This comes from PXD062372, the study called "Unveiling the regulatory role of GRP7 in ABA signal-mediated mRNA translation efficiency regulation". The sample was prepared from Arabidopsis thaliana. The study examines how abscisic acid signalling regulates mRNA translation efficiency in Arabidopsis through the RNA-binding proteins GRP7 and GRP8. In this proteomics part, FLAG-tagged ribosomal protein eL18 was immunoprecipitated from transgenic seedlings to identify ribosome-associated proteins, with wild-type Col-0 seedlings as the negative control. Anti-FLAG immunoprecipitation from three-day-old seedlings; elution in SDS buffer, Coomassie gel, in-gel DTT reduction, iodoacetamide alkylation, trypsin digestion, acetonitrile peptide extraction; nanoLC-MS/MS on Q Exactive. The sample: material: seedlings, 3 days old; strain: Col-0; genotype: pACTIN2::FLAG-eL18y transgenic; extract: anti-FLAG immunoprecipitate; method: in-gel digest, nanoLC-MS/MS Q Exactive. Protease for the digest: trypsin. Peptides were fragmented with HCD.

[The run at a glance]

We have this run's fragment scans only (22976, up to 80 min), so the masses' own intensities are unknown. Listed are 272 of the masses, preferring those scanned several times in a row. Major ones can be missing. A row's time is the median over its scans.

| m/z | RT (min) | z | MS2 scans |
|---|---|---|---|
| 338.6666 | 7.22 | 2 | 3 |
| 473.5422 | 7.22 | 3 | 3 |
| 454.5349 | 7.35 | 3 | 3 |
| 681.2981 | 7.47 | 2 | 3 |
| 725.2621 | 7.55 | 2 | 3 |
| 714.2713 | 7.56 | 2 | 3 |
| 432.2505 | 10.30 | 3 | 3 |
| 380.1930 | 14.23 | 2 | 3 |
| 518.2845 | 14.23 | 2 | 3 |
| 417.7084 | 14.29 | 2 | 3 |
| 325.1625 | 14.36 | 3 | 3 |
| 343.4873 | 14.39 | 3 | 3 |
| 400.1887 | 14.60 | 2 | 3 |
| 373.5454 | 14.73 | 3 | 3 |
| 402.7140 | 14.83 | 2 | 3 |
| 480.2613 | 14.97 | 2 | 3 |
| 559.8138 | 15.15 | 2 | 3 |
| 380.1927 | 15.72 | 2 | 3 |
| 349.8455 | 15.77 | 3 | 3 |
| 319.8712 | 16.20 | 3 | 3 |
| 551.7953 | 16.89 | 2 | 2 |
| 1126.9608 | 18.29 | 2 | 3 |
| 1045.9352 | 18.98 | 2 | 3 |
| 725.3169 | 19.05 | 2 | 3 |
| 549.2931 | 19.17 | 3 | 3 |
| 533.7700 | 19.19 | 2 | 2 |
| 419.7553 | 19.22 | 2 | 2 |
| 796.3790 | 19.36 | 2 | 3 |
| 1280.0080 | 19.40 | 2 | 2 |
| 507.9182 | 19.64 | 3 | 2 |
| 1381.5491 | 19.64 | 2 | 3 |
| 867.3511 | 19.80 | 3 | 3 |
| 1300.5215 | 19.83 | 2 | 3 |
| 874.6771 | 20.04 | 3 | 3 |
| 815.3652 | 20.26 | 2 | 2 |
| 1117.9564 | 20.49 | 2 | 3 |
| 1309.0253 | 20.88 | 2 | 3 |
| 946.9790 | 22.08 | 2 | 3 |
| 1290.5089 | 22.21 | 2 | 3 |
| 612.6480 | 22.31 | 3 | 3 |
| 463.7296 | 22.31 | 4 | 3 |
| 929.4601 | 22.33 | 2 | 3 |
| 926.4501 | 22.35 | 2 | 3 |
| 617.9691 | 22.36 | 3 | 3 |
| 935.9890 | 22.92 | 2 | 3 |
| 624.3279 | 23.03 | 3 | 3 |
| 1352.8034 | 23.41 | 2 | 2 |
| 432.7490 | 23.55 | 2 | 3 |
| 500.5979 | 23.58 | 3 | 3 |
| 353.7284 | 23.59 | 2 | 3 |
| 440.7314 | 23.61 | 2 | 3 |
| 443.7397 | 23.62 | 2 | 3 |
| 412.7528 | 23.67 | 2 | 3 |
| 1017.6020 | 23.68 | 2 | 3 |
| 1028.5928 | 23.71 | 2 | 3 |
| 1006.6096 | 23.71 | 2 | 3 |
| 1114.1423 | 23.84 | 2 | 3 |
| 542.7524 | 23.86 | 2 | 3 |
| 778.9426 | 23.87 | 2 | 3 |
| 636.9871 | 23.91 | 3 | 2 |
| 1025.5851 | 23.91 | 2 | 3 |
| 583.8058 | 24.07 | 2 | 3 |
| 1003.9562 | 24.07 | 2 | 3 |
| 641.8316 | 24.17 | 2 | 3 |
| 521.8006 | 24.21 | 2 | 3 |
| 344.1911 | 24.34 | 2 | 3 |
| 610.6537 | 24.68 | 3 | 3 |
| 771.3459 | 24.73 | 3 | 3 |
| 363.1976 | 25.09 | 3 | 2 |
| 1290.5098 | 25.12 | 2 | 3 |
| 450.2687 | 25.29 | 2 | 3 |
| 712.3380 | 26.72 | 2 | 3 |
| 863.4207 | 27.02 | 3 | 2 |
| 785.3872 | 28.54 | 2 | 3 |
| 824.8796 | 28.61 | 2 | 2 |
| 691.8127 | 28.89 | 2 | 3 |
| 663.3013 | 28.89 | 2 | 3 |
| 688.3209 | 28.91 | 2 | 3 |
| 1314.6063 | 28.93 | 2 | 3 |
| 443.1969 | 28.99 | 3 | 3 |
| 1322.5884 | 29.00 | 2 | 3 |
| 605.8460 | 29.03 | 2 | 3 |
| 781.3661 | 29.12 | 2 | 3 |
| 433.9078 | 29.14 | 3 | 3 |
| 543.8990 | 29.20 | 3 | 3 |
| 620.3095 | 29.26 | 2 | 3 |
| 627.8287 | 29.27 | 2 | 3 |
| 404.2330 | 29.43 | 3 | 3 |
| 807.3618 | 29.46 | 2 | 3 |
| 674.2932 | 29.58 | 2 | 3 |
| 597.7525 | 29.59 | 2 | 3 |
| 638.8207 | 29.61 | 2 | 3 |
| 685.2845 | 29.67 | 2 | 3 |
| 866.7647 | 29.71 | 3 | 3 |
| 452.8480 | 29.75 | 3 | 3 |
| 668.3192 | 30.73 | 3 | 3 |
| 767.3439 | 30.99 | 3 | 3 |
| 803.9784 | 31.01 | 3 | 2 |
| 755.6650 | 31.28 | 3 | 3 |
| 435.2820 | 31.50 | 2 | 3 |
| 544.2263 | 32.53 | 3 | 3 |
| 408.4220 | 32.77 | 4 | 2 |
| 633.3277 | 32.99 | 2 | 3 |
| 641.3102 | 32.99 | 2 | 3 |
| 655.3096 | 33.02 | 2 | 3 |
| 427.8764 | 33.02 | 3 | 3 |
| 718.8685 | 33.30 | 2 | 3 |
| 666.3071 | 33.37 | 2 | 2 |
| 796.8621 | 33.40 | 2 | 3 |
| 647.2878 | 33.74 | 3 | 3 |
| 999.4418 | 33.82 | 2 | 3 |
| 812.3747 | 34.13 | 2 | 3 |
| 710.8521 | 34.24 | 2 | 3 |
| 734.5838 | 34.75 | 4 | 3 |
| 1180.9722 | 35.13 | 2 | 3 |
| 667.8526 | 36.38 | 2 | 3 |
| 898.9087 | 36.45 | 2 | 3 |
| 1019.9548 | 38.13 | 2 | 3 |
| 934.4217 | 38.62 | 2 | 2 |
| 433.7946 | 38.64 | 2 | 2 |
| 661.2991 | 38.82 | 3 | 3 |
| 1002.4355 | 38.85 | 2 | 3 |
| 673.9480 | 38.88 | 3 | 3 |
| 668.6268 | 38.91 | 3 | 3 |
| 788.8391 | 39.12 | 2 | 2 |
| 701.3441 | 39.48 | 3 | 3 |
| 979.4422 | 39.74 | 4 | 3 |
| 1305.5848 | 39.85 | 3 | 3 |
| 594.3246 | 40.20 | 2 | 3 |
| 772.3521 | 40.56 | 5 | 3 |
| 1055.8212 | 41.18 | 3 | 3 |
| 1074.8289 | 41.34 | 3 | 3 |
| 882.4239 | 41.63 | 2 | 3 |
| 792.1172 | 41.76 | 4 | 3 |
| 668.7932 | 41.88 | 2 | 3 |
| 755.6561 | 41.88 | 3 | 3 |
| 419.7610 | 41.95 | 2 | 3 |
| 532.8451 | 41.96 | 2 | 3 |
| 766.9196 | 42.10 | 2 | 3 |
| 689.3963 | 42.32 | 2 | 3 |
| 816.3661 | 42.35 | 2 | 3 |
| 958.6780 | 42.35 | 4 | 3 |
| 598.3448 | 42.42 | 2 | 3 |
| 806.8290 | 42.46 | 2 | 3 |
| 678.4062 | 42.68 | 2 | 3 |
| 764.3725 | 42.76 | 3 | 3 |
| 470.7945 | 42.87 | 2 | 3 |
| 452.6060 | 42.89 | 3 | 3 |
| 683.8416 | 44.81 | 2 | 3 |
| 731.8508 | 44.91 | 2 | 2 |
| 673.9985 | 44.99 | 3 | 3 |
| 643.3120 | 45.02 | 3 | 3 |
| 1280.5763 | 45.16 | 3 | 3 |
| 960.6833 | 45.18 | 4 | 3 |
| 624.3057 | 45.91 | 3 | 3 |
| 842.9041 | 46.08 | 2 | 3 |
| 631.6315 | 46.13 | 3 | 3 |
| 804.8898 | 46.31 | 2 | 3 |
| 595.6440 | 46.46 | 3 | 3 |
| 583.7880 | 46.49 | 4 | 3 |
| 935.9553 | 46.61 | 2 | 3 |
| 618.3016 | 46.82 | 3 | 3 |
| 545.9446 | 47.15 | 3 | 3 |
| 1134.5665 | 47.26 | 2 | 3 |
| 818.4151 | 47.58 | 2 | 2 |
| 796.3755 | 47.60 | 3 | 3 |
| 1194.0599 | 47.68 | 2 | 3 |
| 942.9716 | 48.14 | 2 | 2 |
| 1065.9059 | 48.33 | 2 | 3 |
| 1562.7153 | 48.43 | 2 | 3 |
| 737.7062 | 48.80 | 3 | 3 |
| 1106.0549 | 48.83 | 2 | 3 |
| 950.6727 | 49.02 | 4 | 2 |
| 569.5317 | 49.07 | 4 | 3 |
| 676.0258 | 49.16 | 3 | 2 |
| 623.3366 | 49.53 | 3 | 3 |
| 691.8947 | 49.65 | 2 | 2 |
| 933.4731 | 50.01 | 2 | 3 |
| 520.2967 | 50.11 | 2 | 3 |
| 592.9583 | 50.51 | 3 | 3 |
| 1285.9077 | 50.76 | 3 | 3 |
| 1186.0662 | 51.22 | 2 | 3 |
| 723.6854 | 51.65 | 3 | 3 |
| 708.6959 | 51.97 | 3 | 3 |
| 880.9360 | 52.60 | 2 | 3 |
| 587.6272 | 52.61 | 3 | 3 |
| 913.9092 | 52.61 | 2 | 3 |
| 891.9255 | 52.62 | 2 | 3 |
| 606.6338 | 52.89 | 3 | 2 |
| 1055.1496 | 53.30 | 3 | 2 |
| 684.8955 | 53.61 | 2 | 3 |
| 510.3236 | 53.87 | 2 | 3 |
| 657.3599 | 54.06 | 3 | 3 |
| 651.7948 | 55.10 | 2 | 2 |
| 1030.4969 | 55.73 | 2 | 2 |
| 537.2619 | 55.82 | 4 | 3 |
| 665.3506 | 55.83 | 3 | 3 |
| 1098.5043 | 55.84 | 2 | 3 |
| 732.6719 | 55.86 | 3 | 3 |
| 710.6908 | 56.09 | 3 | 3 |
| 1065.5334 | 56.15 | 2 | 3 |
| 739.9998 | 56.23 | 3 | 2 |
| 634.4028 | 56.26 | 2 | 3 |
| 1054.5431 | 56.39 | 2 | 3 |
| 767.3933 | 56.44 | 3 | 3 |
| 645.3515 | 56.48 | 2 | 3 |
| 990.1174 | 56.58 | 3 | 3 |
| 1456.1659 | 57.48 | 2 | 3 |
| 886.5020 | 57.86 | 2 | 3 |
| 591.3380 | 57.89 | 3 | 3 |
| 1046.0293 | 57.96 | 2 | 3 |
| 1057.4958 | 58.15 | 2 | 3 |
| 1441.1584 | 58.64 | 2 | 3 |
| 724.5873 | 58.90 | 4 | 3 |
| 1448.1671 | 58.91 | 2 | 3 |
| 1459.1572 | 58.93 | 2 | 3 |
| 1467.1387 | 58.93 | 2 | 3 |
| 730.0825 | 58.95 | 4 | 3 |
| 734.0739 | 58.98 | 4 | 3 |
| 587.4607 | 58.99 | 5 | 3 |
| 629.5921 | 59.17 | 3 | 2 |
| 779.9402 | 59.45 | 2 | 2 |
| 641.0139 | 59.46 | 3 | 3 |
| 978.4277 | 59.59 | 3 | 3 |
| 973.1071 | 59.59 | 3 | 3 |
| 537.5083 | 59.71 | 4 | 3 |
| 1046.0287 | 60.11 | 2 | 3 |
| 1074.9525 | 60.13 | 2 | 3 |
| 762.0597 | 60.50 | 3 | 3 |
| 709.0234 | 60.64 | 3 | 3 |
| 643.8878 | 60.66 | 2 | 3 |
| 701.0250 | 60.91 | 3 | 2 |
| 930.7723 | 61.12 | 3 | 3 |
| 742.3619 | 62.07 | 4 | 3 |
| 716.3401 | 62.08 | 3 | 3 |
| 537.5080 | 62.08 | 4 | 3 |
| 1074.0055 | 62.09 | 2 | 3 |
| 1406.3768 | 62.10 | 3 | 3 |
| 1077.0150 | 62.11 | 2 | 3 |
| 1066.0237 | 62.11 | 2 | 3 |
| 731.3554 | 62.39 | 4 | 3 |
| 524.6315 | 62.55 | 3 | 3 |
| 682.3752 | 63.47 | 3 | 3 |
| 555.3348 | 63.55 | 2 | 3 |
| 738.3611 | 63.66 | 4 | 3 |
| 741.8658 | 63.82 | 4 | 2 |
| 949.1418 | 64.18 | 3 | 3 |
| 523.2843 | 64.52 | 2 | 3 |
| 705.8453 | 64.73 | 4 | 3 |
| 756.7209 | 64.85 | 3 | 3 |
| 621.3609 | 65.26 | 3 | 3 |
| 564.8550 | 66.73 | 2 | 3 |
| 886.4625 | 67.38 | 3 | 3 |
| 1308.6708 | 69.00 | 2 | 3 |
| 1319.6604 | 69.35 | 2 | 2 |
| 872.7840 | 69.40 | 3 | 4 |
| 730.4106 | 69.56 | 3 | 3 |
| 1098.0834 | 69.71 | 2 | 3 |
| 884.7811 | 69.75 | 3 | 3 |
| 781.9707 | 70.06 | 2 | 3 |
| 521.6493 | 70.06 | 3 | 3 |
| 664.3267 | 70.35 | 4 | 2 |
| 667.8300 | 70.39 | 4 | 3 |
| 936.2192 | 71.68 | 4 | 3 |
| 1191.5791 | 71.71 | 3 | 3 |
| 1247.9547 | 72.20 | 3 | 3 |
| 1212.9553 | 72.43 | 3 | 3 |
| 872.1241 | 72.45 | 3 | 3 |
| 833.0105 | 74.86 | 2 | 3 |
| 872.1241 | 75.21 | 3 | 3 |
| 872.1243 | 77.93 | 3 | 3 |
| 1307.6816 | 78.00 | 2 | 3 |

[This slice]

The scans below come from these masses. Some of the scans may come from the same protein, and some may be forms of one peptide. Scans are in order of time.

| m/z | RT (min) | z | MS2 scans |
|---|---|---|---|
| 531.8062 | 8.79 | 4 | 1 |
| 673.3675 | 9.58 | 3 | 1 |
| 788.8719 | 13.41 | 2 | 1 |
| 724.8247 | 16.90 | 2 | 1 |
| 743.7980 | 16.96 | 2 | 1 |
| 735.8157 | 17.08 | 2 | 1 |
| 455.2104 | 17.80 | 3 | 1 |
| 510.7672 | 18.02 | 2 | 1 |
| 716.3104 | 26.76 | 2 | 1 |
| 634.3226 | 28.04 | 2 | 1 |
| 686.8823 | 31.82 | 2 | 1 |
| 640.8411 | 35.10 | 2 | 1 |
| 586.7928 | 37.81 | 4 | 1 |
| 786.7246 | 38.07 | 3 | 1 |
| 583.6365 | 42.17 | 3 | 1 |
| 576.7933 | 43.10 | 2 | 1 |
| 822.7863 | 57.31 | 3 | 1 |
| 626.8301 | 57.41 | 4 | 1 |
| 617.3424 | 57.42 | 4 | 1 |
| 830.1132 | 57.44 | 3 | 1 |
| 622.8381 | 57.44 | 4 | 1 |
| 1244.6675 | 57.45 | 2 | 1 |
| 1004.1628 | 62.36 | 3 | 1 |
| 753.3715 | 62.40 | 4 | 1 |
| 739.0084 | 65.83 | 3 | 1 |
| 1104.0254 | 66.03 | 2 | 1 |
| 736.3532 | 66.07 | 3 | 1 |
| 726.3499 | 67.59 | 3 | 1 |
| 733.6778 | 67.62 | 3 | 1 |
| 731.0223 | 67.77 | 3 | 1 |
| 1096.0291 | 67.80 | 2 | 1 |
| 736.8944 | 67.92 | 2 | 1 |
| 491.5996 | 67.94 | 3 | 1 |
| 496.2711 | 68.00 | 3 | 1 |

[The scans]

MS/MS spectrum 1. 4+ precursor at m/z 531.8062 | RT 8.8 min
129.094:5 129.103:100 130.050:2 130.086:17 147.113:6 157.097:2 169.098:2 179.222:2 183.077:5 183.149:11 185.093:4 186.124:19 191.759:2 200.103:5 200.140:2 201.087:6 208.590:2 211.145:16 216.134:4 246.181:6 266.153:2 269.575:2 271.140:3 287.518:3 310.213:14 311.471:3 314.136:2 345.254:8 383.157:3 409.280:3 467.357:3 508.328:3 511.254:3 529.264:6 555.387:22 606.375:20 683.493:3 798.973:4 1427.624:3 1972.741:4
What it could be:
1. KAQAEAEGKPSESKKPIVVK (0.90)
From: Large ribosomal subunit protein eL8z (RPL7AA, P49692)
Fragment assignments: y1-H2O at 129.103; y5 at 555.387; y11^2+ at 606.375; y1-NH3 at 130.086; internal-PIV at 310.213; y3 at 345.254; internal-PSESK at 529.264; y1 at 147.113; y2 at 246.181; y15^2+ at 798.973; y6 at 683.493; internal-PIVV at 409.280; internal-AQA at 271.140; b5-NH3 at 511.254; b2 at 200.140; internal-PSE at 314.136

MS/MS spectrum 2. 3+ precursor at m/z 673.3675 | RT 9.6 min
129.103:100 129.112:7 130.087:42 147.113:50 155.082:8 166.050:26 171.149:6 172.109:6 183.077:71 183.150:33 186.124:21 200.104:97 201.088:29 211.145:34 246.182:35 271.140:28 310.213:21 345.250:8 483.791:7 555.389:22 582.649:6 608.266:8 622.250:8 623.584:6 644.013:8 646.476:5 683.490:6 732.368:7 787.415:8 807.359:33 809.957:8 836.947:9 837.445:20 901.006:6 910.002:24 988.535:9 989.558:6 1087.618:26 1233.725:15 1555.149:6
Against scan 1, this peptide measures about 106.12 Da lighter. Recurring here: scan 1's y1, y2, y3, y5 and y6.
What it could be:
1. AQAEAEGKPSESKKPIVVK + a sodium ion in place of a proton (+21.982 Da) (site open) (0.90)
From: Large ribosomal subunit protein eL8z (RPL7AA, P49692)
Fragment assignments: y1-H2O at 129.103; b2 at 200.104; b2-NH3 at 183.077; y1 at 147.113; y1-NH3 at 130.087; y2 at 246.182; internal-PI at 211.145; b8 at 807.359; internal-PI-CO at 183.150; internal-AE at 201.088; b3 at 271.140; y17^2+ at 910.002; y5 at 555.389; internal-PIV at 310.213; internal-GK at 186.124; b6 at 622.250; y15^2+ at 809.957; y3 at 345.250; b14^2+ at 732.368; y17-H2O^2+ at 901.006; a2 at 172.109; y6 at 683.490

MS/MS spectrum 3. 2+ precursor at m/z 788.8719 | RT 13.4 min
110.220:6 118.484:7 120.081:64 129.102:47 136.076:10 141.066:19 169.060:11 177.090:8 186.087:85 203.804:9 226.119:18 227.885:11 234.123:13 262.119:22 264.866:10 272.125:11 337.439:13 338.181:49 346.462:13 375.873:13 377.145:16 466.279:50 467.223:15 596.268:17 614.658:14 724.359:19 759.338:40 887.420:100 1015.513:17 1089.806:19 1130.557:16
What it could be:
1. ANFNDKYEEYRK (0.99)
From: Large ribosomal subunit protein eL8z (RPL7AA, P49692) (or a close relative)
Fragment assignments: y6 at 887.420; b2 at 186.087; F immonium at 120.081; y3 at 466.279; y1-H2O at 129.102; internal-NF at 262.119; y5 at 724.359; y7 at 1015.513; y8 at 1130.557; internal-FND at 377.145; internal-NF-CO at 234.123; b2-NH3 at 169.060; Y immonium at 136.076

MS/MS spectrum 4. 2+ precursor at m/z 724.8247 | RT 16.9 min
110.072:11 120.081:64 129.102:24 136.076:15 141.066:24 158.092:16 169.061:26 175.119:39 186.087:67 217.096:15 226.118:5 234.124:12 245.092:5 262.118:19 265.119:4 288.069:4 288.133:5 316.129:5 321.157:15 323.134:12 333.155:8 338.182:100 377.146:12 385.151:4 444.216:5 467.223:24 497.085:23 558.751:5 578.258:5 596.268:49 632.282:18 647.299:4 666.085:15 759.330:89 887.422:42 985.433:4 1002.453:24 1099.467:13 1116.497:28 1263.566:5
Compared with scan 3, the neutral mass is about 128.09 Da lighter. The peaks in common include scan 3's b2. Shifted by that mass: scan 3's y3 to 338.182 (y2 here), y5 to 596.268 (y4 here), y6 to 759.330 (y5 here), y7 to 887.422 (y6 here), y8 to 1002.453 (y7 here).
What it could be:
1. ANFNDKYEEYR (0.99)
From: Large ribosomal subunit protein eL8z (RPL7AA, P49692) (or a close relative)
Fragment assignments: y2 at 338.182; y5 at 759.330; b2 at 186.087; F immonium at 120.081; y4 at 596.268; y6 at 887.422; y1 at 175.119; y8 at 1116.497; b2-NH3 at 169.061; y7 at 1002.453; y3 at 467.223; internal-NF at 262.118; y9^2+ at 632.282; a2 at 158.092; Y immonium at 136.076; y2-NH3 at 321.157; y8-NH3 at 1099.467; internal-NF-CO at 234.124; internal-FND at 377.146; b3 at 333.155; y8^2+ at 558.751; y9 at 1263.566; y4-H2O at 578.258; b3-NH3 at 316.129; y6^2+ at 444.216; y7-NH3 at 985.433

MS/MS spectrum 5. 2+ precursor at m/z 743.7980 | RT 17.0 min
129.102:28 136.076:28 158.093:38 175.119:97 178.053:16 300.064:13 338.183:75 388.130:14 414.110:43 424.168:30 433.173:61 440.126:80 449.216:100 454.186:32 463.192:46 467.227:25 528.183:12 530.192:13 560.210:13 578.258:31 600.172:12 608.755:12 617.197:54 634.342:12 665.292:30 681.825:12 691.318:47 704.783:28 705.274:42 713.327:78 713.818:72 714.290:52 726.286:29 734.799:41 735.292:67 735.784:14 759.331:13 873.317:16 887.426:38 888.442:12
Compared with scan 4, this peptide measures about 37.95 Da heavier. Recurring here: that scan's y1, y2, y3, y5 and y6.
What it could be:
1. ANFNDKYEEYR with a calcium ion in place of two protons (+37.947 Da); the site is not settled (0.90)
From: Large ribosomal subunit protein eL8z (RPL7AA, P49692) (or a close relative)
Fragment assignments: y3-H2O at 449.216; y1 at 175.119; y2 at 338.183; parent-NH3^2+ at 735.292; parent-H2O^2+ at 734.799; a2 at 158.093; y6 at 887.426; y4-H2O at 578.258; Y immonium at 136.076; y3 at 467.227; b7-H2O at 873.317; y5 at 759.331; b5 at 600.172

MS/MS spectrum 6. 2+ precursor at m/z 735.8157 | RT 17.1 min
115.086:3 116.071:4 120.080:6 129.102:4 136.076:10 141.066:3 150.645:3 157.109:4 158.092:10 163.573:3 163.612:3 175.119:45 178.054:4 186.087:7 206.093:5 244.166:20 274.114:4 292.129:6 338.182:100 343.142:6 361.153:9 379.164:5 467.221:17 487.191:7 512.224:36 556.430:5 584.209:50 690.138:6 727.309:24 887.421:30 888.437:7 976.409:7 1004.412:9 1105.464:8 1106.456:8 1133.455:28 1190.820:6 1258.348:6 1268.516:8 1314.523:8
Compared with scan 4, the neutral mass is about 21.98 Da heavier. The peaks in common include scan 4's b2, y1, y2, y3 and y6.
What it could be:
1. ANFNDKYEEYR with a sodium ion in place of a proton (+21.982 Da); the site is not settled (0.90)
From: Large ribosomal subunit protein eL8z (RPL7AA, P49692) (or a close relative)
Fragment assignments: y2 at 338.182; b5 at 584.209; y1 at 175.119; y6 at 887.421; b9 at 1133.455; parent-NH3^2+ at 727.309; y3 at 467.221; Y immonium at 136.076; a2 at 158.092; b8 at 1004.412; a9 at 1105.464; y9-NH3 at 1268.516; a8 at 976.409; b2 at 186.087; F immonium at 120.080; y1-H2O at 157.109

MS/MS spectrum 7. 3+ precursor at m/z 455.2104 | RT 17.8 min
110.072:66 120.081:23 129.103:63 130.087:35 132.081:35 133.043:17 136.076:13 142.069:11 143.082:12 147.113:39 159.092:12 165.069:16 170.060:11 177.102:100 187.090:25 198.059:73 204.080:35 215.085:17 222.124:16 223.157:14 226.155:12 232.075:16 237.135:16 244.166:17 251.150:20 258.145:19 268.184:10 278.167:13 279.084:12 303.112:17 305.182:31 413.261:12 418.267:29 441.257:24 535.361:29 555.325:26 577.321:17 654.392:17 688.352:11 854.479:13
What it could be:
1. MM(ox)C(cam)AAEVHLGTK (0.50)
2. M(ox)MC(cam)AAEVHLGTK (0.50)
The fragments leave the site open.
From: Small ribosomal subunit protein uS2z (RPSaA, Q08682)
Fragment assignments (first sequence): H immonium at 110.072; y1-H2O at 129.103; y1 at 147.113; y1-NH3 at 130.087; y3 at 305.182; y4 at 418.267; y5 at 555.325; internal-C(cam)AA at 303.112; b2-CH4SO at 215.085; y6 at 654.392; C(cam) immonium at 133.043; y8 at 854.479; y5^2+ at 278.167; b2 at 279.084

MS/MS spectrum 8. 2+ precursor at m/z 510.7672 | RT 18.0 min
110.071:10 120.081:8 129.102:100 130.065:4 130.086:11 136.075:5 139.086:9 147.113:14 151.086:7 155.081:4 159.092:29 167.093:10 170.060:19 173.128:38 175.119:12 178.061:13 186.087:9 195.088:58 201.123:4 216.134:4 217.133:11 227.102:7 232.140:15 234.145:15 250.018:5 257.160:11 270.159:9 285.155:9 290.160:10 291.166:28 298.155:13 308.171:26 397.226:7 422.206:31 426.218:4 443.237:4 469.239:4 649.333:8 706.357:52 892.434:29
What it could be:
1. KWGGGIMGSK (0.99)
From: Large ribosomal subunit protein eL8z (RPL7AA, P49692) (or a close relative)
Fragment assignments: y1-H2O at 129.102; y8 at 706.357; y4 at 422.206; y9 at 892.434; W immonium at 159.092; y3 at 291.166; y2 at 234.145; y1 at 147.113; b2-NH3 at 298.155; y1-NH3 at 130.086; internal-GGGI at 285.155; y7 at 649.333; y2-H2O at 216.134

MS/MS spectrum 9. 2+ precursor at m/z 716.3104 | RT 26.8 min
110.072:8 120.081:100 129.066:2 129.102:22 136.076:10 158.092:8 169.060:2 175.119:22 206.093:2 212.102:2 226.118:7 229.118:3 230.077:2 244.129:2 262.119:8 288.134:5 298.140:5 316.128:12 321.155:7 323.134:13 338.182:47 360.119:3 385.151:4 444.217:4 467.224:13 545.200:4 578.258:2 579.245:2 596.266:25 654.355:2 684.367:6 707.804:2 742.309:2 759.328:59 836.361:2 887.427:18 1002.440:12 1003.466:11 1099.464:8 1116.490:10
Compared with scan 4, the neutral mass is about 17.03 Da lighter. Shared peaks include that scan's y2, y3, y4, y5, y6, y6^2+, y7 and y8. Moved by the same mass: scan 4's b2 to 169.060, b3 to 316.128.
What it could be:
1. AN(-nh3)FNDKYEEYR (0.70)
From: Large ribosomal subunit protein eL8z (RPL7AA, P49692) (or a close relative), if the peptide is right
Fragment assignments: F immonium at 120.081; y5 at 759.328; y2 at 338.182; y4 at 596.266; y1 at 175.119; y6 at 887.427; y3 at 467.224; b3 at 316.128; y7 at 1002.440; Y immonium at 136.076; y8 at 1116.490; y1-NH3 at 158.092; y8-NH3 at 1099.464; internal-FN at 262.119; y2-NH3 at 321.155; a3 at 288.134; y6^2+ at 444.217; b5 at 545.200; internal-ND at 230.077; b2 at 169.060; internal-DK at 244.129; y4-H2O at 578.258; parent-NH3^2+ at 707.804; y5-NH3 at 742.309; b7 at 836.361; y4-NH3 at 579.245

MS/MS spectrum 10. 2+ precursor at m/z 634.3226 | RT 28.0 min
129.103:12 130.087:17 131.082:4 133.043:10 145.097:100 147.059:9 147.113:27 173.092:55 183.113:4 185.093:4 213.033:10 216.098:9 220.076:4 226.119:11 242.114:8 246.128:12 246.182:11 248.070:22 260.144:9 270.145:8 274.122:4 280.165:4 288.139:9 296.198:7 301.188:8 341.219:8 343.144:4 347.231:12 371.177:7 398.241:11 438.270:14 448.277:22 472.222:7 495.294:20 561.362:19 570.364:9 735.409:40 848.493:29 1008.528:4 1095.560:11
What it could be:
1. TASC(cam)LC(pam)LTTVK (0.90)
From: Large ribosomal subunit protein eL8z (RPL7AA, P49692)
Fragment assignments: a2 at 145.097; b2 at 173.092; y6 at 735.409; y7 at 848.493; y1 at 147.113; internal-SC(cam) at 248.070; y4 at 448.277; y5 at 561.362; y1-NH3 at 130.087; y3 at 347.231; y1-H2O at 129.103; internal-C(cam)L-CO at 246.128; y2 at 246.182; y9 at 1095.560; C(cam) immonium at 133.043; internal-LC(pam) at 288.139; internal-LC(pam)-CO at 260.144; b3-H2O at 242.114; y8 at 1008.528; internal-C(cam)L at 274.122; internal-SC(cam)-CO at 220.076

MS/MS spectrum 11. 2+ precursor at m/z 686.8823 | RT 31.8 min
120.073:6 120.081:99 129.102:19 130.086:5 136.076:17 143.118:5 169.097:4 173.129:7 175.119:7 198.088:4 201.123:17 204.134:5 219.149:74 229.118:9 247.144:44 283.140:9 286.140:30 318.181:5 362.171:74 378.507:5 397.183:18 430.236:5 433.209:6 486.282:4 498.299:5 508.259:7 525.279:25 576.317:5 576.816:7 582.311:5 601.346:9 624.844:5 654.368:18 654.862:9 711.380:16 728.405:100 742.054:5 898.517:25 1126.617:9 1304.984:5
What it could be:
1. FVDIGIPANNKGK (0.90)
From: Small ribosomal subunit protein uS2z (RPSaA, Q08682) (or a close relative)
Fragment assignments: y7 at 728.405; F immonium at 120.081; a2 at 219.149; b3 at 362.171; b2 at 247.144; internal-DIG at 286.140; y9 at 898.517; internal-PANNK at 525.279; y1-H2O at 129.102; internal-PANN at 397.183; internal-DI-CO at 201.123; y7-NH3 at 711.380; internal-DI at 229.118; y11 at 1126.617; internal-PAN at 283.140; b11-H2O^2+ iso1 at 576.816; b11-H2O^2+ at 576.317; y1-NH3 at 130.086; y2 at 204.134; internal-PA at 169.097

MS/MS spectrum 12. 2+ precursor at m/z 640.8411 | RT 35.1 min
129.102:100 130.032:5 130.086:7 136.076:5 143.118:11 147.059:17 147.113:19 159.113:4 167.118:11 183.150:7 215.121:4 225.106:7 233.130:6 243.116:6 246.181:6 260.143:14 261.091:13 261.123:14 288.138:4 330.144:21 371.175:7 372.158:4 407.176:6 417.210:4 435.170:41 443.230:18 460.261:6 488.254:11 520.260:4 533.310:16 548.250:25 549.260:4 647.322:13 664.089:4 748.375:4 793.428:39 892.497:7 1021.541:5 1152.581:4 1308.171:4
What it could be:
1. KMEVPYC(pam)IVK (0.75)
From: Large ribosomal subunit protein eL8z (RPL7AA, P49692) (or a close relative), if the peptide is right
Fragment assignments: y1-H2O at 129.102; internal-PYC(pam) at 435.170; y6 at 793.428; internal-PYC(pam)I at 548.250; y1 at 147.113; y4 at 533.310; b2 at 260.143; internal-PYC(pam)IV at 647.322; b4 at 488.254; y1-NH3 at 130.086; b3-H2O at 371.175; y7 at 892.497; y2 at 246.181; a4 at 460.261; b2-NH3 at 243.116; y8 at 1021.541; Y immonium at 136.076; y9 at 1152.581; b6 at 748.375; b3-NH3 at 372.158

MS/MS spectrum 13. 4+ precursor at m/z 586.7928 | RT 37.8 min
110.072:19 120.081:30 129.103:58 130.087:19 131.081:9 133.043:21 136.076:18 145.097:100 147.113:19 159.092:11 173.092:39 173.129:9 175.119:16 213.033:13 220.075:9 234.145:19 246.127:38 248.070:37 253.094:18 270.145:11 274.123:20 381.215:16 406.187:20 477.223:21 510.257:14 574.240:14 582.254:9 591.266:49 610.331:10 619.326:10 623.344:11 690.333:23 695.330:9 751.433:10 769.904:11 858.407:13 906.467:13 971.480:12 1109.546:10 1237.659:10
What it could be:
1. TASC(cam)LC(cam)LTTVKNEDKLEFSK (0.99)
From: Large ribosomal subunit protein eL8z (RPL7AA, P49692)
Fragment assignments: a2 at 145.097; y1-H2O at 129.103; b2 at 173.092; internal-C(cam)L-CO at 246.127; internal-SC(cam) at 248.070; F immonium at 120.081; C(cam) immonium at 133.043; internal-C(cam)L at 274.123; y2 at 234.145; y1 at 147.113; y1-NH3 at 130.087; y3 at 381.215; y4 at 510.257; y15^2+ at 906.467; y5 at 623.344; y13^2+ at 769.904; y9 at 1109.546; y10 at 1237.659; y10^2+ at 619.326; y6 at 751.433; internal-SC(cam)-CO at 220.075

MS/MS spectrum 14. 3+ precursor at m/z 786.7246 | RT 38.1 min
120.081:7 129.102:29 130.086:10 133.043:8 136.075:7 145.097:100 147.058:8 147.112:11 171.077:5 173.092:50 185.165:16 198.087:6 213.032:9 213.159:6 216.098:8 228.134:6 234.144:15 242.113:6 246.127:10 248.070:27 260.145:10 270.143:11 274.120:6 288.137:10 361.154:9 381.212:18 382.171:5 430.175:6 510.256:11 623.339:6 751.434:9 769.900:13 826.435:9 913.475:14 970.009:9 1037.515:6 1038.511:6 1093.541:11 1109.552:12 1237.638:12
Against scan 13, the neutral mass is about 14.01 Da heavier. The peaks in common include scan 13's y2, y3, y4, y5, y6, y9, y10 and y13^2+. Shifted by that mass, divided by the ion's charge: scan 13's y15^2+ to 913.475.
What it could be:
1. TASC(cam)LC(pam)LTTVKNEDKLEFSK (0.75)
From: Large ribosomal subunit protein eL8z (RPL7AA, P49692), if the peptide is right
Fragment assignments: a2 at 145.097; b2 at 173.092; y1-H2O at 129.102; internal-SC(cam) at 248.070; y3 at 381.212; y2 at 234.144; y15^2+ at 913.475; y13^2+ at 769.900; y10 at 1237.638; y9 at 1109.552; y4 at 510.256; y18^2+ at 1093.541; y1 at 147.112; internal-LC(pam) at 288.137; internal-C(cam)L-CO at 246.127; y1-NH3 at 130.086; y6 at 751.434; internal-SC(cam)L at 361.154; y16^2+ at 970.009; C(cam) immonium at 133.043; F immonium at 120.081; y5 at 623.339; internal-C(cam)L at 274.120; b3-H2O at 242.113

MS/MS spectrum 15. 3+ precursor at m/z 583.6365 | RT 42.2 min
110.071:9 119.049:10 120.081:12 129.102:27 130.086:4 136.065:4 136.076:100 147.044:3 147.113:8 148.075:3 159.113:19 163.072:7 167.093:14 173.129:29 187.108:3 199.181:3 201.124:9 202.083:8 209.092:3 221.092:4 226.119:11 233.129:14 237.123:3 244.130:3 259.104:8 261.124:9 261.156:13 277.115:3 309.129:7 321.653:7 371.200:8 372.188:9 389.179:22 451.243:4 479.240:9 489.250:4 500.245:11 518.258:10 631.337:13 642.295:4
What it could be:
1. YGLNH(cam)VTYLIEQNK (0.25)
2. (cam)-YGLNHVTYLIEQNK (0.10)
The fragments leave the site open.
From: Large ribosomal subunit protein eL8z (RPL7AA, P49692) (or a close relative), if the peptide is right
Fragment assignments (first sequence): Y immonium at 136.076; internal-VT-CO at 173.129; y1-H2O at 129.102; y5 at 631.337; y2 at 261.156; y4-H2O at 500.245; y4 at 518.258; H immonium at 110.071; y3-NH3 at 372.188; internal-VT at 201.124; y1 at 147.113; y3-H2O at 371.200; internal-NH(cam) at 309.129; b5^2+ at 321.653; y1-NH3 at 130.086; b2 at 221.092; b5 at 642.295; y2-NH3 at 244.130

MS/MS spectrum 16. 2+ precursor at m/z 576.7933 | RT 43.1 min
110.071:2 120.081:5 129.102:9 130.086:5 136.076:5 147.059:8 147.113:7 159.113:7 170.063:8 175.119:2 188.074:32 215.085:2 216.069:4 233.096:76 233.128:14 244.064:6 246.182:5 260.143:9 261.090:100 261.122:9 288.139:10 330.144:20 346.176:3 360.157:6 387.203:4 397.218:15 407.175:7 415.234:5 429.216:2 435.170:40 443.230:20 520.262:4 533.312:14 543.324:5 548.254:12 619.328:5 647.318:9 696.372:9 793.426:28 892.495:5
What it could be:
1. MEVPYC(pam)IVK (0.75)
From: Large ribosomal subunit protein eL8z (RPL7AA, P49692) (or a close relative), if the peptide is right
Fragment assignments: b2 at 261.090; a2 at 233.096; internal-PYC(pam) at 435.170; y6 at 793.426; y6^2+ at 397.218; y4 at 533.312; internal-PY-CO at 233.128; internal-PYC(pam)I at 548.254; internal-C(pam)I at 288.139; internal-C(pam)I-CO at 260.143; internal-PY at 261.122; internal-PYC(pam)IV at 647.318; y1-H2O at 129.102; y5 at 696.372; y1 at 147.113; b3 at 360.157; Y immonium at 136.076; y7 at 892.495; y2 at 246.182; y1-NH3 at 130.086; internal-C(pam)IV at 387.203

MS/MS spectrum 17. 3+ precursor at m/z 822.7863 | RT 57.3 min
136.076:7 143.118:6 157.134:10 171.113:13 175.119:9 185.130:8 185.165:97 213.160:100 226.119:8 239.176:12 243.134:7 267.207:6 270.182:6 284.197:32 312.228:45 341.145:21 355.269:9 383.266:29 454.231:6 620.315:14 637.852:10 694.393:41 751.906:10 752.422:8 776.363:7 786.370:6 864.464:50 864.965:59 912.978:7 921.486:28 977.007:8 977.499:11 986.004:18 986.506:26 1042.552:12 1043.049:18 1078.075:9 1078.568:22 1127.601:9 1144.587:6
What it could be:
1. VIVAIENPQDIIVQSARPYGQR (0.99)
From: Small ribosomal subunit protein uS2z (RPSaA, Q08682)
Fragment assignments: b2 at 213.160; a2 at 185.165; y15^2+ iso1 at 864.965; y15^2+ at 864.464; b3 at 312.228; y12^2+ at 694.393; internal-IVA at 284.197; b4 at 383.266; y16^2+ at 921.486; y17^2+ iso1 at 986.506; internal-ENP at 341.145; y18^2+ iso1 at 1043.049; y17^2+ at 986.004; y5 at 620.315; internal-VA at 171.113; y18^2+ at 1042.552; y17-NH3^2+ at 977.499; y13^2+ at 751.906; y11^2+ at 637.852; internal-AI-CO at 157.134; y20^2+ at 1127.601; y1 at 175.119; a4 at 355.269; y19^2+ at 1078.075; internal-AI at 185.130; y17-H2O^2+ at 977.007; internal-PQ at 226.119; y16-NH3^2+ at 912.978; internal-IE at 243.134; Y immonium at 136.076; y10-NH3 at 1144.587; internal-IENP at 454.231; internal-VA-CO at 143.118

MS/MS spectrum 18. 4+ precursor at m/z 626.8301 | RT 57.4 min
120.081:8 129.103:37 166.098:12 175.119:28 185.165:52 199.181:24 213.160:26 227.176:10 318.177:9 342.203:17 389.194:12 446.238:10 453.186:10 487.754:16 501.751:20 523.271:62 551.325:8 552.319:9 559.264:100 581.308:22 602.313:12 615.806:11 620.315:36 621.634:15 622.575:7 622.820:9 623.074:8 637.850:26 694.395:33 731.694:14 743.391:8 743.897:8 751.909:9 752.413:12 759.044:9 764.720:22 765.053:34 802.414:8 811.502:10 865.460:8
What it could be:
1. VIVAIENPQDIIVQSARPYGQR with a potassium ion in place of a proton (+37.956 Da); the site is not settled (0.40)
From: Small ribosomal subunit protein uS2z (RPSaA, Q08682), if the peptide is right
Fragment assignments: y4 at 523.271; a2 at 185.165; y5 at 620.315; y20^3+ iso1 at 765.053; y12^2+ at 694.395; y1 at 175.119; y11^2+ at 637.850; b2 at 213.160; internal-II-CO at 199.181; y20^3+ at 764.720; y10^2+ at 581.308; internal-DII at 342.203; y19^3+ at 731.694; y13^2+ iso1 at 752.413; internal-II at 227.176; y13^2+ at 751.909; y13-NH3^2+ iso1 at 743.897; y13-NH3^2+ at 743.391; y21^3+ at 802.414; parent-NH3^4+ at 622.575

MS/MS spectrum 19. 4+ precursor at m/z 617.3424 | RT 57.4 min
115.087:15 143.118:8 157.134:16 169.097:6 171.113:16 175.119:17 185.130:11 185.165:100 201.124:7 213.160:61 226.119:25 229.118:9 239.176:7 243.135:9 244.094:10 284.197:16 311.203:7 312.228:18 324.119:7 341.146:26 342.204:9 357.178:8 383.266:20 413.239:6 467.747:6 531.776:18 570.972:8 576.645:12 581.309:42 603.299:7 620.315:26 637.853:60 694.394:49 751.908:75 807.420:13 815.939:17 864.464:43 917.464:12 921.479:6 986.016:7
Same neutral mass as scan 17, in a different charge state and at about the same time. The peaks in common include scan 17's y1, y5, y11^2+, y12^2+, y13^2+, y15^2+, y16^2+ and y17^2+.
What it could be:
1. VIVAIENPQDIIVQSARPYGQR (0.99)
From: Small ribosomal subunit protein uS2z (RPSaA, Q08682)
Fragment assignments: a2 at 185.165; y13^2+ at 751.908; b2 at 213.160; y11^2+ at 637.853; y12^2+ at 694.394; y15^2+ at 864.464; y10^2+ at 581.309; internal-ENP at 341.146; y5 at 620.315; internal-PQ at 226.119; b4 at 383.266; y9^2+ at 531.776; b3 at 312.228; y1 at 175.119; y14^2+ at 815.939; internal-AI-CO at 157.134; internal-VA at 171.113; internal-IVA at 284.197; y14-NH3^2+ at 807.420; y8-NH3 at 917.464; y15^3+ at 576.645; internal-AI at 185.130; internal-EN at 244.094; internal-DI at 229.118; internal-IE at 243.135; internal-DII at 342.204; internal-VA-CO at 143.118; internal-IEN at 357.178; internal-DI-CO at 201.124; y17^2+ at 986.016; y16^2+ at 921.479; y8^2+ at 467.747; internal-VAIE at 413.239

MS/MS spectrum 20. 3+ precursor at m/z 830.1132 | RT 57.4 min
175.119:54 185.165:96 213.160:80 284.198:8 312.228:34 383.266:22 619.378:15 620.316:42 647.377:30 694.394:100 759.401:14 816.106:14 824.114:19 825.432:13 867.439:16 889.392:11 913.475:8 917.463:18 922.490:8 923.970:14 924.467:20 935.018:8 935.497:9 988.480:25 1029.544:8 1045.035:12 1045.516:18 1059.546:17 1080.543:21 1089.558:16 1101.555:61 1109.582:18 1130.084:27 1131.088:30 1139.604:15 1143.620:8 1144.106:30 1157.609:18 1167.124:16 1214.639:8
What it could be:
1. VIVAIENPQDIIVQSARPYGQR with a sodium ion in place of a proton (+21.982 Da); the site is not settled (0.40)
From: Small ribosomal subunit protein uS2z (RPSaA, Q08682), if the peptide is right
Fragment assignments: y12^2+ at 694.394; a2 at 185.165; b2 at 213.160; b10 at 1101.555; y1 at 175.119; y5 at 620.316; b3 at 312.228; b6 at 647.377; y20-NH3^2+ at 1130.084; y17-NH3^2+ at 988.480; b4 at 383.266; y19-NH3^2+ at 1080.543; parent-H2O^3+ at 824.114; y9-NH3 at 1045.516; b21^2+ at 1157.609; y8-NH3 at 917.463; a6 at 619.378; y20^3+ at 759.401; y18-NH3^2+ at 1045.035; internal-IVA at 284.198; b11 at 1214.639; b17^2+ at 935.018

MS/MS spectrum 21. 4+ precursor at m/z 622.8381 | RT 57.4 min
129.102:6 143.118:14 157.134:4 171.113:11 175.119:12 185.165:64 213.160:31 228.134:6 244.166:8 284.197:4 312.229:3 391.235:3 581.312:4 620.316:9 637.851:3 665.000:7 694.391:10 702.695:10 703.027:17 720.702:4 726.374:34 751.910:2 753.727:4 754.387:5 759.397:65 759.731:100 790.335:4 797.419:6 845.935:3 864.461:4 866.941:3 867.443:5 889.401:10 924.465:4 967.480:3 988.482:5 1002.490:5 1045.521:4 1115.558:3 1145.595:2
Compared with scan 19, this peptide measures about 21.98 Da heavier. Shared peaks include scan 19's b3, y1, y5, y10^2+, y11^2+, y12^2+, y13^2+ and y15^2+.
What it could be:
1. VIVAIENPQDIIVQSARPYGQR, carrying a sodium ion in place of a proton (+21.982 Da) at an undetermined site (0.90)
From: Small ribosomal subunit protein uS2z (RPSaA, Q08682)
Fragment assignments: y20^3+ iso1 at 759.731; y20^3+ at 759.397; a2 at 185.165; y19^3+ at 726.374; b2 at 213.160; y18^3+ iso1 at 703.027; internal-VA-CO at 143.118; y1 at 175.119; internal-VA at 171.113; y18^3+ at 702.695; y12^2+ at 694.391; y5 at 620.316; y17^3+ at 665.000; internal-VQ at 228.134; y17-NH3^2+ at 988.482; y10^2+ at 581.312; internal-IVA at 284.197; y15^2+ at 864.461; y9-NH3 at 1045.521; y11^2+ at 637.851; b3 at 312.229; y13^2+ at 751.910

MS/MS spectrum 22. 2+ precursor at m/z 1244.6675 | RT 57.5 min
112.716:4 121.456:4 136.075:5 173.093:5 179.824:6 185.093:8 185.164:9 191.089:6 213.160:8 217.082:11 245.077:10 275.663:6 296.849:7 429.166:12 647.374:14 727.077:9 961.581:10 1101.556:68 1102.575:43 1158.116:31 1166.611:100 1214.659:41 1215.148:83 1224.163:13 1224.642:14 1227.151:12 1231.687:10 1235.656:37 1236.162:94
What it could be:
1. VIVAIENPQDIIVQSARPYGQR plus a sodium ion in place of a proton (+21.982 Da), site not determined (0.40)
From: Small ribosomal subunit protein uS2z (RPSaA, Q08682), if the peptide is right
Fragment assignments: parent-NH3^2+ at 1236.162; b10 at 1101.556; b11 at 1214.659; parent-H2O^2+ at 1235.656; b6 at 647.374; a2 at 185.164; b2 at 213.160; Y immonium at 136.075

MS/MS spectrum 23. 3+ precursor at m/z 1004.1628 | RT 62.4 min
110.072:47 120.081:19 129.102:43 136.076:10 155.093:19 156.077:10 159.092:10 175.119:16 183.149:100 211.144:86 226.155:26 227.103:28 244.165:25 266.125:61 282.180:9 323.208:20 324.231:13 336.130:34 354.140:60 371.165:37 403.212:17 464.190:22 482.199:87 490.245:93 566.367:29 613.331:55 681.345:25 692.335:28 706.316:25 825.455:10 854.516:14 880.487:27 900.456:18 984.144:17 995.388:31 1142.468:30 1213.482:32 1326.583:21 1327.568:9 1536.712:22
What it could be:
1. TDHQPIKEGALGNIPIIAFC(pam)DTDSPMR (0.75)
From: Small ribosomal subunit protein uS2z (RPSaA, Q08682), if the peptide is right
Fragment assignments: internal-PI-CO at 183.149; y4 at 490.245; b4 at 482.199; internal-PI at 211.144; internal-HQ at 266.125; b3 at 354.140; H immonium at 110.072; b3-H2O at 336.130; y10 at 1213.482; y8 at 995.388; y9 at 1142.468; b6 at 692.335; b13^2+ at 681.345; y6 at 706.316; y13 at 1536.712; b4-H2O at 464.190; y11 at 1326.583; F immonium at 120.081; y3 at 403.212; y1 at 175.119

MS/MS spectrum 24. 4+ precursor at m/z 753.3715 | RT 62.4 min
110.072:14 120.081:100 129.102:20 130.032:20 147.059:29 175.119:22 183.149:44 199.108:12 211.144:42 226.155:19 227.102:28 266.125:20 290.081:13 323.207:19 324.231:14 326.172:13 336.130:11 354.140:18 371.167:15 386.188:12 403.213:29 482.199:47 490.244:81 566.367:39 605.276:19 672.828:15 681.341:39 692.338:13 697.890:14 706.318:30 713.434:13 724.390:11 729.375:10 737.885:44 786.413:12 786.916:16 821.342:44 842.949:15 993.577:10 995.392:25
What it could be:
1. TDHQPIKEGALGNIPIIAFC(pam)DTDSPMR (0.90)
From: Small ribosomal subunit protein uS2z (RPSaA, Q08682)
Fragment assignments: F immonium at 120.081; y4 at 490.244; b4 at 482.199; b14^2+ at 737.885; internal-PI-CO at 183.149; y7 at 821.342; internal-PI at 211.144; b13^2+ at 681.341; y6 at 706.318; y3 at 403.213; y8 at 995.392; y1 at 175.119; internal-HQ at 266.125; y5 at 605.276; b3 at 354.140; b15^2+ iso1 at 786.916; b13-NH3^2+ at 672.828; b16^2+ at 842.949; H immonium at 110.072; internal-C(pam)D at 290.081; b6 at 692.338; b15^2+ at 786.413; y3-NH3 at 386.188; b3-H2O at 336.130; b14-NH3^2+ at 729.375

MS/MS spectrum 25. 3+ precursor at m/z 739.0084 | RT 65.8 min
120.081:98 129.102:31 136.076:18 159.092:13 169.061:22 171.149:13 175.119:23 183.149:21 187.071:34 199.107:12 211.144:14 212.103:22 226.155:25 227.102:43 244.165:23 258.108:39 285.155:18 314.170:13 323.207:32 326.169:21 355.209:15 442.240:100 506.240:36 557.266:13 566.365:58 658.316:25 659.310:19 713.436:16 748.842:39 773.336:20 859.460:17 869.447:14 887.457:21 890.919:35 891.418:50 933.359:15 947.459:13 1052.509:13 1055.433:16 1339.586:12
What it could be: no peptide assigned

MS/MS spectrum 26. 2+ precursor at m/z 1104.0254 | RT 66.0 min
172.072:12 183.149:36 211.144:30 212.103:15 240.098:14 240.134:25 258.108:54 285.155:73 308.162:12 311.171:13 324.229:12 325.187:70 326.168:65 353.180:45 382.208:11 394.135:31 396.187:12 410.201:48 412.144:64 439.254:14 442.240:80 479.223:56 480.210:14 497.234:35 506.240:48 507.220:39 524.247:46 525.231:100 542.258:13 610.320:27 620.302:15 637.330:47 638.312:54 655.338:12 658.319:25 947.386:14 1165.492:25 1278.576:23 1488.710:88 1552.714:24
What it could be: no confident match

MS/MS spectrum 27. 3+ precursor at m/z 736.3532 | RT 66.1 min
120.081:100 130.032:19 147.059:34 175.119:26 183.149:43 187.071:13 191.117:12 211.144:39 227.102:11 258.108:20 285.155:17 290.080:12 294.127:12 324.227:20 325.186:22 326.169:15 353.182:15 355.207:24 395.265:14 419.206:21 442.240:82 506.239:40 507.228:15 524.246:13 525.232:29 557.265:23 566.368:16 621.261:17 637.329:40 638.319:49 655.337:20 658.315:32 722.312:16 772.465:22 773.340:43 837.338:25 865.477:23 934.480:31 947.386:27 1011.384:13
What it could be:
1. EGALGNIPIIAFC(pam)DTDSPM(ox)R (0.90)
From: Small ribosomal subunit protein uS2z (RPSaA, Q08682)
Fragment assignments: F immonium at 120.081; y4-CH4SO at 442.240; b7-NH3 at 638.319; internal-IP-CO at 183.149; y7-CH4SO at 773.340; b7-H2O at 637.329; y4 at 506.239; internal-IP at 211.144; y6-CH4SO at 658.315; b6-NH3 at 525.232; y8-CH4SO at 947.386; y1 at 175.119; y7 at 837.338; y3-CH4SO at 355.207; b9 at 865.477; y5-CH4SO at 557.265; internal-NIP at 325.186; y3 at 419.206; b3 at 258.108; internal-IPI at 324.227; b7 at 655.337; internal-LGN at 285.155; y5 at 621.261; y6 at 722.312; b4-H2O at 353.182; internal-PIIA at 395.265; b6-H2O at 524.246; y8 at 1011.384; b2 at 187.071; internal-C(pam)D at 290.080

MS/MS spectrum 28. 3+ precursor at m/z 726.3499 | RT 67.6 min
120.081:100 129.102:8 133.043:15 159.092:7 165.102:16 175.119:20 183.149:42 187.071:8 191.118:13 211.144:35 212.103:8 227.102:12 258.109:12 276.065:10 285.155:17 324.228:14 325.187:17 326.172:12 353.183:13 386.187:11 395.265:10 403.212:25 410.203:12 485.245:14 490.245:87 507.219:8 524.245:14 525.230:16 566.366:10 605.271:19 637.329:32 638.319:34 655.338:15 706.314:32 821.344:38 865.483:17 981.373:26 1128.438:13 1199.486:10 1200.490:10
Compared with scan 27, this peptide measures about 30.01 Da lighter. Recurring here: that scan's b2, b3, b7, b9 and y1. Shifted by that mass: scan 27's y8 to 981.373.
What it could be:
1. EGALGNIPIIAFC(cam)DTDSPMR (0.99)
From: Small ribosomal subunit protein uS2z (RPSaA, Q08682)
Fragment assignments: F immonium at 120.081; y4 at 490.245; internal-IP-CO at 183.149; y7 at 821.344; internal-IP at 211.144; b7-NH3 at 638.319; y6 at 706.314; b7-H2O at 637.329; y8 at 981.373; y3 at 403.212; y1 at 175.119; y5 at 605.271; b9 at 865.483; internal-LGN at 285.155; internal-NIP at 325.187; b6-NH3 at 525.230; b7 at 655.338; C(cam) immonium at 133.043; b6-H2O at 524.245; internal-IPI at 324.228; b4-H2O at 353.183; y9 at 1128.438; b5-H2O at 410.203; b3 at 258.109; y3-NH3 at 386.187; y10 iso1 at 1200.490; y10 at 1199.486; internal-PIIA at 395.265; internal-C(cam)D at 276.065; b2 at 187.071

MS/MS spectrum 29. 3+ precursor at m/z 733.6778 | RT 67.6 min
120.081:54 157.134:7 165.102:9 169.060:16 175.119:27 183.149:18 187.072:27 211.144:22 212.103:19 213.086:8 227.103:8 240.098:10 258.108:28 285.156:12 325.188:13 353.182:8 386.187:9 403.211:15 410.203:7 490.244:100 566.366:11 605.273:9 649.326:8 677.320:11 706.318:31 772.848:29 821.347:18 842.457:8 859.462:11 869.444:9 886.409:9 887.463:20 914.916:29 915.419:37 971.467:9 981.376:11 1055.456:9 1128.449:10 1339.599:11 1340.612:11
What it could be: unassigned

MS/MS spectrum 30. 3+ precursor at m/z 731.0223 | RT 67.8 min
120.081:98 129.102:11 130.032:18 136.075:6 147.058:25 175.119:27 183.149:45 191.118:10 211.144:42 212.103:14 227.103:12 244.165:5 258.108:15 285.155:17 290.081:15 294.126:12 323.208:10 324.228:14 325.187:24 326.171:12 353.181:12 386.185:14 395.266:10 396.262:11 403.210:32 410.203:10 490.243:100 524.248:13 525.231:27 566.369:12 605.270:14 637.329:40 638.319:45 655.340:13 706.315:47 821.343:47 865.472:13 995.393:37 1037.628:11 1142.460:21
Relative to scan 28, this peptide measures about 14.02 Da heavier. The peaks in common include scan 28's b7, b9, y1, y3, y4, y5, y6 and y7. Moved by the same mass: that scan's y8 to 995.393, y9 to 1142.460.
What it could be:
1. EGALGNIPIIAFC(pam)DTDSPMR (0.90)
From: Small ribosomal subunit protein uS2z (RPSaA, Q08682)
Fragment assignments: y4 at 490.243; F immonium at 120.081; y7 at 821.343; y6 at 706.315; internal-IP-CO at 183.149; b7-NH3 at 638.319; internal-IP at 211.144; b7-H2O at 637.329; y8 at 995.393; y3 at 403.210; y1 at 175.119; b6-NH3 at 525.231; internal-NIP at 325.187; y9 at 1142.460; internal-LGN at 285.155; internal-C(pam)D at 290.081; b3 at 258.108; y5 at 605.270; internal-IPI at 324.228; y3-NH3 at 386.185; b9 at 865.472; b7 at 655.340; b6-H2O at 524.248; b4-H2O at 353.181; b5-H2O at 410.203; internal-PIIA at 395.266

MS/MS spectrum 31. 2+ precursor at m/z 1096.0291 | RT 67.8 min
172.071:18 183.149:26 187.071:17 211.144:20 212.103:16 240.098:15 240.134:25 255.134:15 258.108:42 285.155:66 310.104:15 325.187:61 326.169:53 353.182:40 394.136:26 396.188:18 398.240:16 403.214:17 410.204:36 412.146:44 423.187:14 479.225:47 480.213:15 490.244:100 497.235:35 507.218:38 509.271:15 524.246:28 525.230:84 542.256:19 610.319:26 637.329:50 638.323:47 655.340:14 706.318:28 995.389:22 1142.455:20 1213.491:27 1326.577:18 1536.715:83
What it could be: unassigned

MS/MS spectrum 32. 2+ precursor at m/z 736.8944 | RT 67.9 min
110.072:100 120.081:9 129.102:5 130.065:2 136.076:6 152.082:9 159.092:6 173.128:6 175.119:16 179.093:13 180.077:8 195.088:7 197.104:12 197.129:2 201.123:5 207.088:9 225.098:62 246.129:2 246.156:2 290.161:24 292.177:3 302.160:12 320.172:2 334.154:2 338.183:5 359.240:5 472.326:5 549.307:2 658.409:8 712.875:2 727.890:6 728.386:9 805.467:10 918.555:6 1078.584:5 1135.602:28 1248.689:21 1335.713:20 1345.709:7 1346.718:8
What it could be:
1. HSIGC(cam)LFWLLAR (0.99)
From: Small ribosomal subunit protein uS2z (RPSaA, Q08682) (or a close relative)
Fragment assignments: H immonium at 110.072; b2 at 225.098; y9 at 1135.602; y10 at 1248.689; y11 at 1335.713; y1 at 175.119; a2 at 197.104; y6 at 805.467; b2-H2O at 207.088; F immonium at 120.081; parent-NH3^2+ at 728.386; y5 at 658.409; internal-SI-CO at 173.128; parent-H2O^2+ at 727.890; y7 at 918.555; W immonium at 159.092; y3 at 359.240; b3 at 338.183; y4 at 472.326; internal-SI at 201.123; y8 at 1078.584; y2 at 246.156; internal-FW at 334.154; b3-H2O at 320.172

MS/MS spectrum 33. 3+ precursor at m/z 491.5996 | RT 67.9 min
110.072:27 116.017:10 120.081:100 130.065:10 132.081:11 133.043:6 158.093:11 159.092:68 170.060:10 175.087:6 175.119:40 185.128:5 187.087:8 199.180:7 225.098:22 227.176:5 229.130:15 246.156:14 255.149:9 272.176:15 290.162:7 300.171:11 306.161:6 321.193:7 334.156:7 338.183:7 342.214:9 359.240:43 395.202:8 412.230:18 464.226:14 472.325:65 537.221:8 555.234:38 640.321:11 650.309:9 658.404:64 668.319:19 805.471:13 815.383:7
Same neutral mass as scan 32, in a different charge state and at about the same time. The peaks in common include scan 32's b2, b3, y1, y2, y3, y4, y5 and y6.
What it could be:
1. HSIGC(cam)LFWLLAR (0.99)
From: Small ribosomal subunit protein uS2z (RPSaA, Q08682) (or a close relative)
Fragment assignments: F immonium at 120.081; W immonium at 159.092; y4 at 472.325; y5 at 658.404; y3 at 359.240; y1 at 175.119; b5 at 555.234; H immonium at 110.072; b2 at 225.098; b6 at 668.319; y2-NH3 at 229.130; internal-WL-CO at 272.176; y2 at 246.156; y6 at 805.471; y1-NH3 at 158.093; internal-WL at 300.171; a6 at 640.321; y3-NH3 at 342.214; b6-H2O at 650.309; b4 at 395.202; b5-H2O at 537.221; internal-FW at 334.156; b3 at 338.183; internal-LL-CO at 199.180; y5-NH3^2+ at 321.193; b7 at 815.383; internal-FW-CO at 306.161; C(cam) immonium at 133.043; internal-LA at 185.128; internal-LL at 227.176

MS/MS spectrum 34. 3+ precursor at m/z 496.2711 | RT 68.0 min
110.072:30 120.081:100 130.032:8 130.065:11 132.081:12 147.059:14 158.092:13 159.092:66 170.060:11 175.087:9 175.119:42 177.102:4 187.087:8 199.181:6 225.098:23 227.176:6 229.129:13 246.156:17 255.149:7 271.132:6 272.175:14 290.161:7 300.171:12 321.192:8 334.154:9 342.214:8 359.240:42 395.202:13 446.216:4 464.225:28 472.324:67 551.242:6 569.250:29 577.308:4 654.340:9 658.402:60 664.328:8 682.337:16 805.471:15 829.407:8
Relative to scan 33, the neutral mass is about 14.01 Da heavier. The peaks in common include scan 33's b2, b4, y1, y2, y3, y4, y5 and y6. Moved by the same mass: scan 33's b5 to 569.250, b6 to 682.337, b7 to 829.407.
What it could be:
1. HSIGC(pam)LFWLLAR (0.90)
From: Small ribosomal subunit protein uS2z (RPSaA, Q08682) (or a close relative)
Fragment assignments: F immonium at 120.081; y4 at 472.324; W immonium at 159.092; y5 at 658.402; y1 at 175.119; y3 at 359.240; H immonium at 110.072; b5 at 569.250; b2 at 225.098; y2 at 246.156; b6 at 682.337; y6 at 805.471; internal-WL-CO at 272.175; y1-NH3 at 158.092; y2-NH3 at 229.129; b4 at 395.202; internal-WL at 300.171; internal-FW at 334.154; a6 at 654.340; y5-NH3^2+ at 321.192; b6-H2O at 664.328; b7 at 829.407; y3-NH3 at 342.214; internal-LL at 227.176; b5-H2O at 551.242; internal-LL-CO at 199.181

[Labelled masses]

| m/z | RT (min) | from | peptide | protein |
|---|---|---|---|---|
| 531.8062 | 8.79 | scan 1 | KAQAEAEGKPSESKKPIVVK | RPL7AA |
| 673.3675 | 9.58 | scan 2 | AQAEAEGKPSESKKPIVVK, carrying a sodium ion in place of a proton (+21.982 Da) at an undetermined site | RPL7AA |
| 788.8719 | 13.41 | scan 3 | ANFNDKYEEYRK | RPL7AA (or a close relative) |
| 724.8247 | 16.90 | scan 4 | ANFNDKYEEYR | RPL7AA (or a close relative) |
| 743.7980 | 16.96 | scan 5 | ANFNDKYEEYR and a calcium ion in place of two protons (+37.947 Da), position not fixed by the fragments | RPL7AA (or a close relative) |
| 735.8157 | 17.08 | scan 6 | ANFNDKYEEYR with a sodium ion in place of a proton (+21.982 Da); the site is not settled | RPL7AA (or a close relative) |
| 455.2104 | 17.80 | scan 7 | MM(ox)C(cam)AAEVHLGTK (site uncertain) | RPSaA |
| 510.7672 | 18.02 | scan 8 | KWGGGIMGSK | RPL7AA (or a close relative) |
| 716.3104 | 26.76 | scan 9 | AN(-nh3)FNDKYEEYR (uncertain) | RPL7AA (or a close relative), if the peptide is right |
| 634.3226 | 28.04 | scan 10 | TASC(cam)LC(pam)LTTVK | RPL7AA |
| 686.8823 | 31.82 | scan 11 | FVDIGIPANNKGK | RPSaA (or a close relative) |
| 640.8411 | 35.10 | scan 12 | KMEVPYC(pam)IVK (uncertain) | RPL7AA (or a close relative), if the peptide is right |
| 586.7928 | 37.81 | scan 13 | TASC(cam)LC(cam)LTTVKNEDKLEFSK | RPL7AA |
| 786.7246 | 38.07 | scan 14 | TASC(cam)LC(pam)LTTVKNEDKLEFSK (uncertain) | RPL7AA, if the peptide is right |
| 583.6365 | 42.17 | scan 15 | YGLNH(cam)VTYLIEQNK (only a guess) | RPL7AA (or a close relative), if the peptide is right |
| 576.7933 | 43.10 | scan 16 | MEVPYC(pam)IVK (uncertain) | RPL7AA (or a close relative), if the peptide is right |
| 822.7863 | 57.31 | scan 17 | VIVAIENPQDIIVQSARPYGQR | RPSaA |
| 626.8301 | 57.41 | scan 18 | VIVAIENPQDIIVQSARPYGQR, carrying a potassium ion in place of a proton (+37.956 Da) at an undetermined site (only a guess) | RPSaA, if the peptide is right |
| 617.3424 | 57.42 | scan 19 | VIVAIENPQDIIVQSARPYGQR | RPSaA |
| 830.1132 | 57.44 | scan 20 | VIVAIENPQDIIVQSARPYGQR with a sodium ion in place of a proton (+21.982 Da); the site is not settled (only a guess) | RPSaA, if the peptide is right |
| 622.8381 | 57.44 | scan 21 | VIVAIENPQDIIVQSARPYGQR with a sodium ion in place of a proton (+21.982 Da); the site is not settled | RPSaA |
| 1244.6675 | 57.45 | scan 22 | VIVAIENPQDIIVQSARPYGQR and a sodium ion in place of a proton (+21.982 Da), position not fixed by the fragments (only a guess) | RPSaA, if the peptide is right |
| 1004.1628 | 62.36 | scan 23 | TDHQPIKEGALGNIPIIAFC(pam)DTDSPMR (uncertain) | RPSaA, if the peptide is right |
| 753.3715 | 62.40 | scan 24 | TDHQPIKEGALGNIPIIAFC(pam)DTDSPMR | RPSaA |
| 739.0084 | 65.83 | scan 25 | unknown | - |
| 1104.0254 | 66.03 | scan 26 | unknown | - |
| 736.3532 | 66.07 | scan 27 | EGALGNIPIIAFC(pam)DTDSPM(ox)R | RPSaA |
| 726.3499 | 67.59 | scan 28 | EGALGNIPIIAFC(cam)DTDSPMR | RPSaA |
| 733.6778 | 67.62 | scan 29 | unknown | - |
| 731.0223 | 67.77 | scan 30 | EGALGNIPIIAFC(pam)DTDSPMR | RPSaA |
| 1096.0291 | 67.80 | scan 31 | unknown | - |
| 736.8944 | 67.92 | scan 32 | HSIGC(cam)LFWLLAR | RPSaA (or a close relative) |
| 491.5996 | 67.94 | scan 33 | HSIGC(cam)LFWLLAR | RPSaA (or a close relative) |
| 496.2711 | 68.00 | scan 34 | HSIGC(pam)LFWLLAR | RPSaA (or a close relative) |

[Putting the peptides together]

- Scans 1, 2, 3, 4, 5, 6, 8, 10 and 13: 7 peptides of Large ribosomal subunit protein eL8z (RPL7AA, P49692). These scans cover residues 109-128, 189-208 and 215-236 of its 257 residues. 3 of the peptides could also come from a close relative. Scans 9, 12, 14, 15 and 16 may belong here too.
- Scans 7, 11, 17, 19, 21, 24, 27, 28, 30, 32, 33 and 34: 6 peptides of Small ribosomal subunit protein uS2z (RPSaA, Q08682). These scans cover residues 21-32, 68-89 and 133-184 of its 298 residues. 2 of the peptides could also come from a close relative. Scans 18, 20, 22 and 23 may belong here too.